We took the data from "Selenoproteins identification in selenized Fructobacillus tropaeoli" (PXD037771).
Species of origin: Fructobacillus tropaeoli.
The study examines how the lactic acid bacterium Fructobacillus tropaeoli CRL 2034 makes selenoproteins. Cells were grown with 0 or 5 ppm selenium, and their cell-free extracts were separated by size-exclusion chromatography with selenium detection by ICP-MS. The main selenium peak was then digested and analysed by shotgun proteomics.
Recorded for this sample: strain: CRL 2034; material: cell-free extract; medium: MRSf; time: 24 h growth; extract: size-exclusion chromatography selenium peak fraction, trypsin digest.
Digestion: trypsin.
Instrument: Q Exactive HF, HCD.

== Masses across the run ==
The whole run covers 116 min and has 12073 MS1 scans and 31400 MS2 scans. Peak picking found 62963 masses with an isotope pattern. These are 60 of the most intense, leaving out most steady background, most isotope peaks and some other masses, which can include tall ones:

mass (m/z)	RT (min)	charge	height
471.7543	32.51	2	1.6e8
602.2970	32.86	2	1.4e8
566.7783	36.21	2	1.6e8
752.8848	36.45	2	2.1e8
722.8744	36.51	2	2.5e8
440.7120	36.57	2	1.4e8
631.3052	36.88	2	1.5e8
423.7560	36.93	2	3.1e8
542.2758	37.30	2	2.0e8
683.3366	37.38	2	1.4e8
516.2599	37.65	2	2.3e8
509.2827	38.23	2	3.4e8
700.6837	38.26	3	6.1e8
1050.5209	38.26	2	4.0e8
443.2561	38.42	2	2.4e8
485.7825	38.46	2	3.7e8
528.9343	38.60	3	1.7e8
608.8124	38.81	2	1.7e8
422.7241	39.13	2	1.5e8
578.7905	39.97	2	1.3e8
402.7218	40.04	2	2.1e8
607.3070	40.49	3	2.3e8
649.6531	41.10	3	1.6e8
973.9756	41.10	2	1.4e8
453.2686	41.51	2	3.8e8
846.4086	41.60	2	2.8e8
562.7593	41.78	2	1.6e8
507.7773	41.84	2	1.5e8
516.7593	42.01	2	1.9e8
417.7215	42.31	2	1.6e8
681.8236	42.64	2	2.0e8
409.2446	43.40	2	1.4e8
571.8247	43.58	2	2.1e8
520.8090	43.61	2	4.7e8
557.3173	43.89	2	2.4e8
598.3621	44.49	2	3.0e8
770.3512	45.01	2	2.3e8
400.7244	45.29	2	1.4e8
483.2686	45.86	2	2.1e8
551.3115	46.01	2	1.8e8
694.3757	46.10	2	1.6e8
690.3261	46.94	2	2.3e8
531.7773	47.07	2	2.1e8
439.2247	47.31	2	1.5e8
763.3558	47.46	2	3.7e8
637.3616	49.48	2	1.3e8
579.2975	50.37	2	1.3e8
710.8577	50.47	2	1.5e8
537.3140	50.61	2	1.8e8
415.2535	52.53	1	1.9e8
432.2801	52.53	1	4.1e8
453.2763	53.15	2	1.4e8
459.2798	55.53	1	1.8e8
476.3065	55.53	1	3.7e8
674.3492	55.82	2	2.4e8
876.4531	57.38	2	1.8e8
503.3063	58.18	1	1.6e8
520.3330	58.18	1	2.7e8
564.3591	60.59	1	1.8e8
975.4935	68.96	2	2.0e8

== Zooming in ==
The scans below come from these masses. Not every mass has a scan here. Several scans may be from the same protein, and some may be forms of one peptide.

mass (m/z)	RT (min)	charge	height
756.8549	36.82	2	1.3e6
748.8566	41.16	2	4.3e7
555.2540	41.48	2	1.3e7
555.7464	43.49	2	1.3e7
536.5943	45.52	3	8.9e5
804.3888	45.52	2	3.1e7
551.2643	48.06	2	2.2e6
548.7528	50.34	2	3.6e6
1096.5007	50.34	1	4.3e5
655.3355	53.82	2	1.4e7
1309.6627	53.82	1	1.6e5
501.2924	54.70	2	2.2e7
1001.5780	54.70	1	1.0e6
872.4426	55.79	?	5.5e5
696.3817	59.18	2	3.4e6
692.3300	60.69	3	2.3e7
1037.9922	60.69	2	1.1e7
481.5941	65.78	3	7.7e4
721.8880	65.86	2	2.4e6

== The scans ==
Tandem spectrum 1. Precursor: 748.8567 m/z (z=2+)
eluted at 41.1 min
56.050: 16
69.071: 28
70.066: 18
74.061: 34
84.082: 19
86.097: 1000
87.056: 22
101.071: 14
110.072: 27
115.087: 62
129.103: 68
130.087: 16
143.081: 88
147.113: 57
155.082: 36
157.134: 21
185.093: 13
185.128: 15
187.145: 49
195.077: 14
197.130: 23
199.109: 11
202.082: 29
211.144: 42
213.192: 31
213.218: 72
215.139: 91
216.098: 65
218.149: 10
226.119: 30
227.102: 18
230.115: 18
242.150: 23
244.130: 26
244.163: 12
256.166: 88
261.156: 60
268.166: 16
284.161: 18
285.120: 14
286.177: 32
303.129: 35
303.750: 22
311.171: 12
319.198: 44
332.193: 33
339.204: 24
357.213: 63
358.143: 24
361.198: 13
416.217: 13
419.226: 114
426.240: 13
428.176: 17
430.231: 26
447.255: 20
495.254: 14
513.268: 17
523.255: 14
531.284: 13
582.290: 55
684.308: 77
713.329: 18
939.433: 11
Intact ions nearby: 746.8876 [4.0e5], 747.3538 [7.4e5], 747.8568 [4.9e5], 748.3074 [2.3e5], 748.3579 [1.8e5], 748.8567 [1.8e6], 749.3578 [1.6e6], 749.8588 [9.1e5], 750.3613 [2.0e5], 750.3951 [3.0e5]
Fragment annotation: 147.113 (y1 +K), 261.156 (y2 +N), 332.193 (y3 +A), 419.226 (y4 +S), 582.290 (y5 +Y), 713.329 (y6 +M), 939.433 (y8 +PE), 143.081 (b2 +AA), 256.166 (b3 +I), 357.213 (b4 +T), 129.103 (y1-H2O), 130.087 (y1-NH3), 244.130 (y2-NH3), 339.204 (b4-H2O), 115.087 (a2), 157.134 (AI-CO internal), 185.093 (SP internal), 185.128 (AI internal), 187.145 (IT-CO internal), 197.130 (IT-H2O internal), 199.109 (PE-CO internal), 202.082 (NS internal), 215.139 (IT internal), 216.098 (TN internal), 227.102 (PE internal), 268.166 (AIT-H2O internal), 285.120 (TNS-H2O internal), 286.177 (AIT internal), 303.129 (TNS internal), 358.143 (PEM internal), 416.217 (ITNS internal), 428.176 (NSPE internal), 70.066 (imm P), 74.061 (imm T), 84.082 (imm K-NH3), 86.097 (imm L/I), 87.056 (imm N)
Candidates:
1. AAITNSPEMYSANK [confident]
Protein: Periplasmic component (OppA) (R53137_KAKDMLNK_01432, A0ABM9N0L3)

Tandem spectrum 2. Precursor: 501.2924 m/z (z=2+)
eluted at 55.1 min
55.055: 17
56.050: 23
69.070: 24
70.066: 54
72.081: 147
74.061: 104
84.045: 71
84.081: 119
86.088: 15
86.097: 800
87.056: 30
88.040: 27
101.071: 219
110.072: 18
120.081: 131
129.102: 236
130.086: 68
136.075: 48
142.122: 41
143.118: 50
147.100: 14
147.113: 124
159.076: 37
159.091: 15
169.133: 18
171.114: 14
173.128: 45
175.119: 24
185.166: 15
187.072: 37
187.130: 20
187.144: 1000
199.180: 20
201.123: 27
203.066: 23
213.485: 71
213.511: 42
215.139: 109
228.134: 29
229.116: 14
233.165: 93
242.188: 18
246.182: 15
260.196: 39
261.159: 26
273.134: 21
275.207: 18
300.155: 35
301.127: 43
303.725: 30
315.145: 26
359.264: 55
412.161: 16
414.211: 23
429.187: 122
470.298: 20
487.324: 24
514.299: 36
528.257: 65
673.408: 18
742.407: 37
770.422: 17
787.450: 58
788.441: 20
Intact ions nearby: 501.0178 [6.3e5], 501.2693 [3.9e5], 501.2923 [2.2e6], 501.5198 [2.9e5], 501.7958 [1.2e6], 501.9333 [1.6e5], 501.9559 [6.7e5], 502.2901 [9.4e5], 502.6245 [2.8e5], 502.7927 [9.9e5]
Fragment annotation: 147.113 (y1 +K), 260.196 (y2 +I), 359.264 (y3 +V), 487.324 (y4 +Q), 673.408 (y5 +W), 787.450 (y6 +N), 215.139 (b2 +TI), 129.102 (y1-H2O), 130.086 (y1-NH3), 242.188 (y2-H2O), 470.298 (y4-NH3), 770.422 (y6-NH3), 74.061 (a1), 187.144 (a2), 228.134 (IN internal), 273.134 (NW-CO internal), 301.127 (NW internal), 315.145 (WQ internal), 414.211 (INW internal), 429.187 (NWQ internal), 528.257 (NWQV internal), 72.081 (imm V), 84.045 (imm Q-NH3), 84.081 (imm K-NH3), 86.097 (imm L/I), 87.056 (imm N), 101.071 (imm Q), 159.091 (imm W)
Candidates:
1. TINWQVIK [confident]
Protein: Periplasmic component (OppA) (R53137_KAKDMLNK_01432, A0ABM9N0L3)

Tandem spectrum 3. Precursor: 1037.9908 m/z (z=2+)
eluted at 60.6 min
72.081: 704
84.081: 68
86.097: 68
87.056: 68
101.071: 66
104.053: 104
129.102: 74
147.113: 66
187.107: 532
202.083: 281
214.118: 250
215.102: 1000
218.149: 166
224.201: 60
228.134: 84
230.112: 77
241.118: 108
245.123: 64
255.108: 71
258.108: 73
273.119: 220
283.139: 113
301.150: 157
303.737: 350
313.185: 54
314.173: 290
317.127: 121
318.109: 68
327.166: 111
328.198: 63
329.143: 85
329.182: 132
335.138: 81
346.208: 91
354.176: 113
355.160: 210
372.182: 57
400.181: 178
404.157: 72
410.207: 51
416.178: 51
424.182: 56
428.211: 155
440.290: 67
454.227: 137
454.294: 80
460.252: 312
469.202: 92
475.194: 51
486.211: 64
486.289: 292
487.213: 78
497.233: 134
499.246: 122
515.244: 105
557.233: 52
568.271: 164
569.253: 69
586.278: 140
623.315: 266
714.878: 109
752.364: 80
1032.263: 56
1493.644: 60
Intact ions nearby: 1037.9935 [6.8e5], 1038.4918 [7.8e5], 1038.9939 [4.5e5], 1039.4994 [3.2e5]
Fragment annotation: 147.113 (y1 +K), 218.149 (y2 +A), 346.208 (y3 +Q), 460.252 (y4 +N), 623.315 (y5 +Y), 752.364 (y6 +E), 215.102 (b2 +DV), 314.173 (b3 +V), 428.211 (b4 +N), 515.244 (b5 +S), 586.278 (b6 +A), 129.102 (y1-H2O), 328.198 (y3-H2O), 329.182 (y3-NH3), 410.207 (b4-H2O), 497.233 (b5-H2O), 568.271 (b6-H2O), 569.253 (b6-NH3), 187.107 (a2), 202.083 (NS internal), 214.118 (VN internal), 230.112 (ASA internal), 255.108 (NSA-H2O internal), 273.119 (NSA internal), 283.139 (VNS-H2O internal), 301.150 (VNS internal), 313.185 (VVN internal), 404.157 (NSAM internal), 72.081 (imm V), 84.081 (imm K-NH3), 86.097 (imm L/I), 87.056 (imm N), 101.071 (imm Q), 104.053 (imm M)
Candidates:
1. DVVNSAMASATYLEYNQAK [confident]
Protein: Periplasmic component (OppA) (R53137_KAKDMLNK_01432, A0ABM9N0L3)

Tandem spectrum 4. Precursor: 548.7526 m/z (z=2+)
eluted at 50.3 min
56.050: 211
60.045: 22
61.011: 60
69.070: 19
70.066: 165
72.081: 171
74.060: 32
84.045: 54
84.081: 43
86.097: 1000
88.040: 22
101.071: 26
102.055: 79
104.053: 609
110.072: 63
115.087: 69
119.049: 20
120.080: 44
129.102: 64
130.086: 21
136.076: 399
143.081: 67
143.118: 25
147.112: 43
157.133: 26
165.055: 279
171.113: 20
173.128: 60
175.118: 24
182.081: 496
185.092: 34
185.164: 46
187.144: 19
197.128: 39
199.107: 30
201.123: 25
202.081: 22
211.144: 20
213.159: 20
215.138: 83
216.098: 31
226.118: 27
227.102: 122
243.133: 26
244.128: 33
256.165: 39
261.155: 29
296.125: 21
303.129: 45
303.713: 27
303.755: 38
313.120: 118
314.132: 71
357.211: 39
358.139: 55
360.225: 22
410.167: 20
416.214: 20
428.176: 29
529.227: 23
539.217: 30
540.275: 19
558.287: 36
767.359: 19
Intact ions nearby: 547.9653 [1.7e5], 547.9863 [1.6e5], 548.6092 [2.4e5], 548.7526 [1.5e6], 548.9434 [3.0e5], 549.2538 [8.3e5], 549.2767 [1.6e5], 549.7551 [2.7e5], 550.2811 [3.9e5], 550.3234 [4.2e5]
Compared with scan 1, the neutral mass is about 400.21 Da lighter. Recurring here: that scan's b2, b3 and b4. Moved by the same mass: that scan's y5 to 182.081 (y1 here), y6 to 313.120 (y2 here), y8 to 539.217 (y4 here).
Fragment annotation: 182.081 (y1 +Y), 313.120 (y2 +M), 539.217 (y4 +PE), 143.081 (b2 +AA), 256.165 (b3 +I), 357.211 (b4 +T), 558.287 (b6 +NS), 540.275 (b6-H2O), 767.359 (b8-NH3), 115.087 (a2), 185.092 (SP internal), 187.144 (IT-CO internal), 197.128 (IT-H2O internal), 199.107 (PE-CO internal), 202.081 (NS internal), 215.138 (IT internal), 216.098 (TN internal), 227.102 (PE internal), 296.125 (SPE-H2O internal), 303.129 (TNS internal), 314.132 (SPE internal), 416.214 (ITNS internal), 428.176 (NSPE internal), 60.045 (imm S), 70.066 (imm P), 74.060 (imm T), 84.045 (imm E-H2O), 86.097 (imm L/I), 102.055 (imm E), 104.053 (imm M), 136.076 (imm Y)
Candidates:
1. AAITNSPEMY [confident]
Protein: Periplasmic component (OppA) (R53137_KAKDMLNK_01432, A0ABM9N0L3)

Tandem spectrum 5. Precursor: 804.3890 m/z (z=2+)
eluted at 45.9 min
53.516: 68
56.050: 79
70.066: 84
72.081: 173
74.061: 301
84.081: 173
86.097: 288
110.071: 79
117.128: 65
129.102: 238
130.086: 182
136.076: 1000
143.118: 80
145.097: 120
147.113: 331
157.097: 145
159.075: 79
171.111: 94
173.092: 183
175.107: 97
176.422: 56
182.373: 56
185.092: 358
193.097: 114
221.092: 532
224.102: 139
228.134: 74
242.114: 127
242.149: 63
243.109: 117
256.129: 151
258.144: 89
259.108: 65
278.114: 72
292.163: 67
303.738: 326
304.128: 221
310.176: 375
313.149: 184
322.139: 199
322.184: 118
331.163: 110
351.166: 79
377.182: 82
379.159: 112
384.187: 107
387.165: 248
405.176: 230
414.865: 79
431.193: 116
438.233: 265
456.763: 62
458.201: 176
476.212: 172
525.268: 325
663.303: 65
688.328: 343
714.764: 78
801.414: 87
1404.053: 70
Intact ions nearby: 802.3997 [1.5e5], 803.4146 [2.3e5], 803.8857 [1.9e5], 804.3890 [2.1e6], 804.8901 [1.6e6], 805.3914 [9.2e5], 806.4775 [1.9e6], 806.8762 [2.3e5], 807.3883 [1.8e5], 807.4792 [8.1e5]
Fragment annotation: 147.113 (y1 +K), 310.176 (y2 +Y), 438.233 (y4 +GA), 525.268 (y5 +S), 688.328 (y6 +Y), 801.414 (y7 +I), 221.092 (b2 +YG), 322.139 (b3 +T), 129.102 (y1-H2O), 130.086 (y1-NH3), 292.163 (y2-H2O), 304.128 (b3-H2O), 405.176 (b4-H2O), 476.212 (b5-H2O), 193.097 (a2), 145.097 (TA-CO internal), 159.075 (GT internal), 173.092 (TA internal), 242.149 (QI internal), 243.109 (NQ internal), 331.163 (GTTA internal), 379.159 (YSGA internal), 74.061 (imm T), 84.081 (imm K-NH3), 86.097 (imm L/I), 136.076 (imm Y)
Candidates:
1. YGTTAANQIYSGAYK [confident]
Protein: Periplasmic component (OppA) (R53137_KAKDMLNK_01432, A0ABM9N0L3)

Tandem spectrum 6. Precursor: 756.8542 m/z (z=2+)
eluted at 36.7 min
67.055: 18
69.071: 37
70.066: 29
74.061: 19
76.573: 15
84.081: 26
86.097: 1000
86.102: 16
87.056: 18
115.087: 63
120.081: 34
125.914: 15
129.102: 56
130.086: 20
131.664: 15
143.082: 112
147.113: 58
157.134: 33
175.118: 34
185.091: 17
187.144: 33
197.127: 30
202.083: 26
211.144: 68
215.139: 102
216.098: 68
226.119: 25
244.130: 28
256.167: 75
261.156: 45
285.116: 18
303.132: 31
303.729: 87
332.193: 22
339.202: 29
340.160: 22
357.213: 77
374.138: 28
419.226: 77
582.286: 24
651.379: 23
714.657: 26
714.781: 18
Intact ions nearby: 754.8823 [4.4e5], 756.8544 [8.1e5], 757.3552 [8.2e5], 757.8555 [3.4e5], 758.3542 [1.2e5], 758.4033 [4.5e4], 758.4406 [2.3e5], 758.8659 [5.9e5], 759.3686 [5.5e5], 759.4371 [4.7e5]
Against scan 1, this peptide measures about 15.99 Da heavier. Recurring here: scan 1's b2, b3, b4, y1, y2, y3, y4 and y5.
Fragment annotation: 147.113 (y1 +K), 261.156 (y2 +N), 332.193 (y3 +A), 419.226 (y4 +S), 582.286 (y5 +Y), 143.082 (b2 +AA), 256.167 (b3 +I), 357.213 (b4 +T), 129.102 (y1-H2O), 130.086 (y1-NH3), 244.130 (y2-NH3), 339.202 (b4-H2O), 115.087 (a2), 185.091 (SP internal), 187.144 (IT-CO internal), 197.127 (IT-H2O internal), 202.083 (NS internal), 215.139 (IT internal), 216.098 (TN internal), 303.132 (TNS internal), 374.138 (PEM(+15.99) internal), 70.066 (imm P), 74.061 (imm T), 84.081 (imm K-NH3), 86.097 (imm L/I), 87.056 (imm N)
Candidates:
1. AAITNSPEM(+15.99)YSANK [confident]
Protein: Periplasmic component (OppA) (R53137_KAKDMLNK_01432, A0ABM9N0L3)

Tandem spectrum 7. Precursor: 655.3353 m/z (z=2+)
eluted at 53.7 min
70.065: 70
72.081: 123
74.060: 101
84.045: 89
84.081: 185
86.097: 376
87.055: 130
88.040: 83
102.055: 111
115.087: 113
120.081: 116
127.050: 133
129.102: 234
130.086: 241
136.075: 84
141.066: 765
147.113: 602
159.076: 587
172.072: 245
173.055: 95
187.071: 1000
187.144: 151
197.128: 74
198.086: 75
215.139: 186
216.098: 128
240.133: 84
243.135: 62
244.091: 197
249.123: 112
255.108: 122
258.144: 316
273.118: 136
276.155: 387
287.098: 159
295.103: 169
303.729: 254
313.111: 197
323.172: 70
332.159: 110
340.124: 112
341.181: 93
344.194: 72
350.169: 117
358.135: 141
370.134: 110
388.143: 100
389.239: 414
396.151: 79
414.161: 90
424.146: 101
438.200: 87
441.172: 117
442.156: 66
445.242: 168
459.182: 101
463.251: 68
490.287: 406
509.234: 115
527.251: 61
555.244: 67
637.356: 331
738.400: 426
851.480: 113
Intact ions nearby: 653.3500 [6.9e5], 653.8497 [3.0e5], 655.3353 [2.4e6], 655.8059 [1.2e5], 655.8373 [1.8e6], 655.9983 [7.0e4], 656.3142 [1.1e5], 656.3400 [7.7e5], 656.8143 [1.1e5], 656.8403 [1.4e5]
Fragment annotation: 147.113 (y1 +K), 276.155 (y2 +E), 389.239 (y3 +L), 490.287 (y4 +T), 637.356 (y5 +F), 738.400 (y6 +T), 851.480 (y7 +L), 187.071 (b2 +AD), 244.091 (b3 +G), 358.135 (b4 +N), 459.182 (b5 +T), 129.102 (y1-H2O), 130.086 (y1-NH3), 258.144 (y2-H2O), 340.124 (b4-H2O), 441.172 (b5-H2O), 442.156 (b5-NH3), 555.244 (b6-NH3), 159.076 (a2), 216.098 (a3), 172.072 (GN internal), 173.055 (DG internal), 187.144 (TL-CO internal), 197.128 (TL-H2O internal), 215.139 (TL internal), 243.135 (LE internal), 249.123 (TF internal), 255.108 (GNT-H2O internal), 273.118 (GNT internal), 287.098 (DGN internal), 332.159 (TFT-H2O internal), 350.169 (TFT internal), 388.143 (DGNT internal), 463.251 (TLTF internal), 74.060 (imm T), 84.045 (imm E-H2O), 84.081 (imm K-NH3), 86.097 (imm L/I), 87.055 (imm N), 88.040 (imm D), 102.055 (imm E), 120.081 (imm F)
Candidates:
1. ADGNTLTFTLEK [confident]
Protein: Periplasmic component (OppA) (R53137_KAKDMLNK_01432, A0ABM9N0L3)

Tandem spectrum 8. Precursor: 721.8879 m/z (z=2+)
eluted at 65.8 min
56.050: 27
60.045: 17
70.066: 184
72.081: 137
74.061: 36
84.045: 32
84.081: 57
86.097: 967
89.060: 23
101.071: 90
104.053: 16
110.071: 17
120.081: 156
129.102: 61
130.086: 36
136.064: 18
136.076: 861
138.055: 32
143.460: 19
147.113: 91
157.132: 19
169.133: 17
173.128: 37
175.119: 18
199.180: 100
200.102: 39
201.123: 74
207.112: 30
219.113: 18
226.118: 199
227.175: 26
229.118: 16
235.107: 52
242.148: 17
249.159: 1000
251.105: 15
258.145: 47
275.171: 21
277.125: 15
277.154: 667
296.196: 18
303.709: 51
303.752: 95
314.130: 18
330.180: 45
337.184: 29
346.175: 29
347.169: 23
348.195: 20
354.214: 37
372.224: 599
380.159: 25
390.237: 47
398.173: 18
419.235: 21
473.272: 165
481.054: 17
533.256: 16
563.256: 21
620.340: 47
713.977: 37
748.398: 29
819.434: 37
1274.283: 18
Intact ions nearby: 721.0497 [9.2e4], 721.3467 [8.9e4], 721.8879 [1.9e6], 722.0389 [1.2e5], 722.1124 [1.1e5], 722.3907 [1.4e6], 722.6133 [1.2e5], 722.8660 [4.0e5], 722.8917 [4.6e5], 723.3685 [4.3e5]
Fragment annotation: 147.113 (y1 +K), 275.171 (y2 +Q), 372.224 (y3 +P), 473.272 (y4 +T), 620.340 (y5 +F), 748.398 (y6 +Q), 819.434 (y7 +A), 277.154 (b2 +YL), 390.237 (b3 +L), 129.102 (y1-H2O), 130.086 (y1-NH3), 258.145 (y2-NH3), 354.214 (y3-H2O), 249.159 (a2), 173.128 (LS-CO internal), 199.180 (LL-CO internal), 200.102 (AQ internal), 201.123 (LS internal), 207.112 (SF-CO internal), 219.113 (FA internal), 226.118 (PQ internal), 227.175 (LL internal), 235.107 (SF internal), 346.175 (FTP internal), 347.169 (FAQ internal), 60.045 (imm S), 70.066 (imm P), 74.061 (imm T), 84.045 (imm Q-NH3), 84.081 (imm K-NH3), 86.097 (imm L/I), 101.071 (imm Q), 120.081 (imm F), 136.076 (imm Y)
Candidates:
1. YLLSFAQFTPQK [confident]
Protein: Periplasmic component (OppA) (R53137_KAKDMLNK_01432, A0ABM9N0L3)

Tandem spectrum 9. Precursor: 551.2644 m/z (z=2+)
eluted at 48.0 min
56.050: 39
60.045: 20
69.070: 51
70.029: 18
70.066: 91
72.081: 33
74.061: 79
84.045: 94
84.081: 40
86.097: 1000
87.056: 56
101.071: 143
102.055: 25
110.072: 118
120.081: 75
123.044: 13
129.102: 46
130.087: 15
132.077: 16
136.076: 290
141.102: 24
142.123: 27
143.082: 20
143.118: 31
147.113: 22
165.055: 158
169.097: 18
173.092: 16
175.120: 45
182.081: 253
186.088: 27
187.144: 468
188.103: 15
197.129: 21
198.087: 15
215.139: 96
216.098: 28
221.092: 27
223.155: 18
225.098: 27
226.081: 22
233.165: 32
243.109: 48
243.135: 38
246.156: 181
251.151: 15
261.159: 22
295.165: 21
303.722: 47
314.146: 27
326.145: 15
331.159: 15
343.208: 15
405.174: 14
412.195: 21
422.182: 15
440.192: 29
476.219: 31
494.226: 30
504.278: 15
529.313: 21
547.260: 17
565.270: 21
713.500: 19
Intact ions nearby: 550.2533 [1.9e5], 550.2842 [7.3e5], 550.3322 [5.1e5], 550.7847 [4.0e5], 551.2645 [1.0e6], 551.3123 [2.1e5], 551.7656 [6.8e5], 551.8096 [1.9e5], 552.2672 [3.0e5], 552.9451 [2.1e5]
Relative to scan 5, this peptide measures about 506.25 Da lighter. Recurring here: scan 5's b2. Shifted by that mass: scan 5's y6 to 182.081 (y1 here), y7 to 295.165 (y2 here).
Fragment annotation: 182.081 (y1 +Y), 295.165 (y2 +I), 221.092 (b2 +YG), 494.226 (b5 +TTA), 405.174 (b4-H2O), 476.219 (b5-H2O), 314.146 (ANQ internal), 331.159 (GTTA internal), 74.061 (imm T), 84.045 (imm Q-NH3), 86.097 (imm L/I), 87.056 (imm N), 101.071 (imm Q), 136.076 (imm Y)
Candidates:
1. YGTTAANQIY [likely]
Protein: Periplasmic component (OppA) (R53137_KAKDMLNK_01432, A0ABM9N0L3), if the peptide is right

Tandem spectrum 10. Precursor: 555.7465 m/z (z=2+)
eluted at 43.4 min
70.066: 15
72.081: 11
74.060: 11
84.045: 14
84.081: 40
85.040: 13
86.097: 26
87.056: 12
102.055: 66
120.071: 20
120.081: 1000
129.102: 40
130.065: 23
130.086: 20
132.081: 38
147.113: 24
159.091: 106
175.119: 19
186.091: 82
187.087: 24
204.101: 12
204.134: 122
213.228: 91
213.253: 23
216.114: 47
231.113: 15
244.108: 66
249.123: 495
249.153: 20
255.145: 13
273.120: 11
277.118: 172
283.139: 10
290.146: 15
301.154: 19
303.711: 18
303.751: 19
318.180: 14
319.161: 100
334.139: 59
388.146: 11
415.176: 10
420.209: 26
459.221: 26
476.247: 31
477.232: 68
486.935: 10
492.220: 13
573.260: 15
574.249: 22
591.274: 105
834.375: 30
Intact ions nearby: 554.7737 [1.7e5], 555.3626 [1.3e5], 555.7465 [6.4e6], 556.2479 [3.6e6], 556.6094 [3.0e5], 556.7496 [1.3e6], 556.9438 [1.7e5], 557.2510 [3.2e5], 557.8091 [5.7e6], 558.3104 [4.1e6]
Fragment annotation: 147.113 (y1 +K), 204.134 (y2 +G), 319.161 (y3 +N(+0.98)), 420.209 (y4 +T), 477.232 (y5 +G), 591.274 (y6 +N), 834.375 (y8 +GW), 277.118 (b2 +FE), 334.139 (b3 +G), 129.102 (y1-H2O), 130.086 (y1-NH3), 459.221 (y5-H2O), 573.260 (y6-H2O), 574.249 (y6-NH3), 249.123 (a2), 216.114 (GW-CO internal), 244.108 (GW internal), 273.120 (NGT internal), 388.146 (NGTN(+0.98) internal), 415.176 (GWNG internal), 74.060 (imm T), 84.045 (imm E-H2O), 84.081 (imm K-NH3), 87.056 (imm N), 102.055 (imm E), 120.081 (imm F), 159.091 (imm W)
Candidates:
1. FEGWNGTN(+0.98)GK [confident]
Protein: Periplasmic component (OppA) (R53137_KAKDMLNK_01432, A0ABM9N0L3)

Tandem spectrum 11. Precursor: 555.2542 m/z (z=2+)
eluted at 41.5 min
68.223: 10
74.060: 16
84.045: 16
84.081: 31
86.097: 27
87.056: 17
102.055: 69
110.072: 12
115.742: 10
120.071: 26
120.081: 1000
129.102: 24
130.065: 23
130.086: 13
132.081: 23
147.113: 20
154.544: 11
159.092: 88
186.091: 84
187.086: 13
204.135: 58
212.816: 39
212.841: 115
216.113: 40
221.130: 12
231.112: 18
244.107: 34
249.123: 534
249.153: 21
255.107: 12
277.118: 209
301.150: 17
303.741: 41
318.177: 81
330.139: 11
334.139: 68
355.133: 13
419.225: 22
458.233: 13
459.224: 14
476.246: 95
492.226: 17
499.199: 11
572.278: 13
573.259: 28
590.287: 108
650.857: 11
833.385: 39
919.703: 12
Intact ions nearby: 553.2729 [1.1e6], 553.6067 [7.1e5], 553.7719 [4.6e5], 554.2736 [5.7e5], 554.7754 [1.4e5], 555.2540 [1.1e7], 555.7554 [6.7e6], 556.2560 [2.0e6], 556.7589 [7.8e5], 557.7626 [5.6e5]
Against scan 10, this peptide measures about 0.98 Da lighter. Shared peaks include scan 10's b2, b3, y1 and y2. Shifted by that mass: that scan's y3 to 318.177, y4 to 419.225, y5 to 476.246, y6 to 590.287, y8 to 833.385.
Fragment annotation: 147.113 (y1 +K), 204.135 (y2 +G), 318.177 (y3 +N), 419.225 (y4 +T), 476.246 (y5 +G), 590.287 (y6 +N), 833.385 (y8 +GW), 277.118 (b2 +FE), 334.139 (b3 +G), 129.102 (y1-H2O), 130.086 (y1-NH3), 301.150 (y3-NH3), 458.233 (y5-H2O), 459.224 (y5-NH3), 572.278 (y6-H2O), 573.259 (y6-NH3), 249.123 (a2), 216.113 (GW-CO internal), 244.107 (GW internal), 330.139 (GTNG internal), 74.060 (imm T), 84.045 (imm E-H2O), 84.081 (imm K-NH3), 87.056 (imm N), 102.055 (imm E), 120.081 (imm F), 159.092 (imm W)
Candidates:
1. FEGWNGTNGK [confident]
Protein: Periplasmic component (OppA) (R53137_KAKDMLNK_01432, A0ABM9N0L3)

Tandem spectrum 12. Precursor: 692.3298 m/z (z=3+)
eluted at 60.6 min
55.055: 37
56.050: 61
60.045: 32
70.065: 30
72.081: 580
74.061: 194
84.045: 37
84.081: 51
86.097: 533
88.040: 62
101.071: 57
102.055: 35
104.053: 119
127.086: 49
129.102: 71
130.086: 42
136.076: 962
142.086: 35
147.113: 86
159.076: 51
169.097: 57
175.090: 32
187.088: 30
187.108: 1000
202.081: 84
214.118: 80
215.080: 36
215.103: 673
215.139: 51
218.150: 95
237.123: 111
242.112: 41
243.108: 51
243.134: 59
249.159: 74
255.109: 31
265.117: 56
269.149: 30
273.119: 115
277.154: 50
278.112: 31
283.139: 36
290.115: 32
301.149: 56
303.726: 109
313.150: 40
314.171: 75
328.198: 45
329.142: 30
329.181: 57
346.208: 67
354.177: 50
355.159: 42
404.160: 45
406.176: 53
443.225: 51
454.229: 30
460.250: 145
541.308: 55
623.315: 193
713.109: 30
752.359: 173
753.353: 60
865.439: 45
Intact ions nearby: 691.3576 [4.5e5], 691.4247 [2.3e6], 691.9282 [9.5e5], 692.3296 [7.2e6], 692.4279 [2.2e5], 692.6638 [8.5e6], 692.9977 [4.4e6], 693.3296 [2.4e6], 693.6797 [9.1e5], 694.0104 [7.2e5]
Same neutral mass as scan 3, at another charge and at about the same time. Recurring here: that scan's b2, b3, y1, y2, y3, y4, y5 and y6.
Fragment annotation: 147.113 (y1 +K), 74.061 (y1²⁺), 218.150 (y2 +A), 346.208 (y3 +Q), 460.250 (y4 +N), 623.315 (y5 +Y), 752.359 (y6 +E), 865.439 (y7 +L), 215.103 (b2 +DV), 314.171 (b3 +V), 129.102 (y1-H2O), 130.086 (y1-NH3), 328.198 (y3-H2O), 329.181 (y3-NH3), 443.225 (y4-NH3), 88.040 (a1), 187.108 (a2), 159.076 (SA internal), 202.081 (NS internal), 214.118 (VN internal), 215.139 (LE-CO internal), 237.123 (TY-CO internal), 243.108 (NQ internal), 243.134 (LE internal), 249.159 (YL-CO internal), 255.109 (NSA-H2O internal), 265.117 (TY internal), 273.119 (NSA internal), 277.154 (YL internal), 278.112 (YN internal), 283.139 (VNS-H2O internal), 290.115 (SAM internal), 301.149 (VNS internal), 404.160 (NSAM internal), 60.045 (imm S), 72.081 (imm V), 84.045 (imm E-H2O), 84.081 (imm K-NH3), 86.097 (imm L/I), 101.071 (imm Q), 102.055 (imm E), 104.053 (imm M), 136.076 (imm Y)
Candidates:
1. DVVNSAMASATYLEYNQAK [confident]
Protein: Periplasmic component (OppA) (R53137_KAKDMLNK_01432, A0ABM9N0L3)

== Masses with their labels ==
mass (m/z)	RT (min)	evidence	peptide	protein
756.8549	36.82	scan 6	AAITNSPEM(+15.99)YSANK	Periplasmic component (OppA) (A0ABM9N0L3)
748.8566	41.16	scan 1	AAITNSPEMYSANK	Periplasmic component (OppA) (A0ABM9N0L3)
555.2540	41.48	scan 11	FEGWNGTNGK	Periplasmic component (OppA) (A0ABM9N0L3)
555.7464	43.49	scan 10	FEGWNGTN(+0.98)GK	Periplasmic component (OppA) (A0ABM9N0L3)
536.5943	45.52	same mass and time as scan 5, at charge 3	YGTTAANQIYSGAYK	Periplasmic component (OppA) (A0ABM9N0L3)
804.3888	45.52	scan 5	YGTTAANQIYSGAYK	Periplasmic component (OppA) (A0ABM9N0L3)
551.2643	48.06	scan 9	YGTTAANQIY (uncertain)	Periplasmic component (OppA) (A0ABM9N0L3), if the peptide is right
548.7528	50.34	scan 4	AAITNSPEMY	Periplasmic component (OppA) (A0ABM9N0L3)
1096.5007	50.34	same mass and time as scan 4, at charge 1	AAITNSPEMY	Periplasmic component (OppA) (A0ABM9N0L3)
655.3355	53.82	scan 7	ADGNTLTFTLEK	Periplasmic component (OppA) (A0ABM9N0L3)
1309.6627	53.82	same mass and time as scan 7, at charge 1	ADGNTLTFTLEK	Periplasmic component (OppA) (A0ABM9N0L3)
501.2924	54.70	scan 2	TINWQVIK	Periplasmic component (OppA) (A0ABM9N0L3)
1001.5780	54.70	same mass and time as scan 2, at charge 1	TINWQVIK	Periplasmic component (OppA) (A0ABM9N0L3)
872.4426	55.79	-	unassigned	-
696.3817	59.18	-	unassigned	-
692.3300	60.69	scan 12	DVVNSAMASATYLEYNQAK	Periplasmic component (OppA) (A0ABM9N0L3)
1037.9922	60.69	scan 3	DVVNSAMASATYLEYNQAK	Periplasmic component (OppA) (A0ABM9N0L3)
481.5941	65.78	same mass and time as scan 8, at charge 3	YLLSFAQFTPQK	Periplasmic component (OppA) (A0ABM9N0L3)
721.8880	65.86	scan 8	YLLSFAQFTPQK	Periplasmic component (OppA) (A0ABM9N0L3)

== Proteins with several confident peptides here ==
- Scans 1, 2, 3, 4, 5, 6, 7, 8, 10, 11 and 12: 8 peptides of Periplasmic component (OppA) (R53137_KAKDMLNK_01432, A0ABM9N0L3). These scans cover residues 160-171, 178-189, 200-224, 243-250, 267-280 and 284-302 of its 546 residues. Scan 9 may belong here too.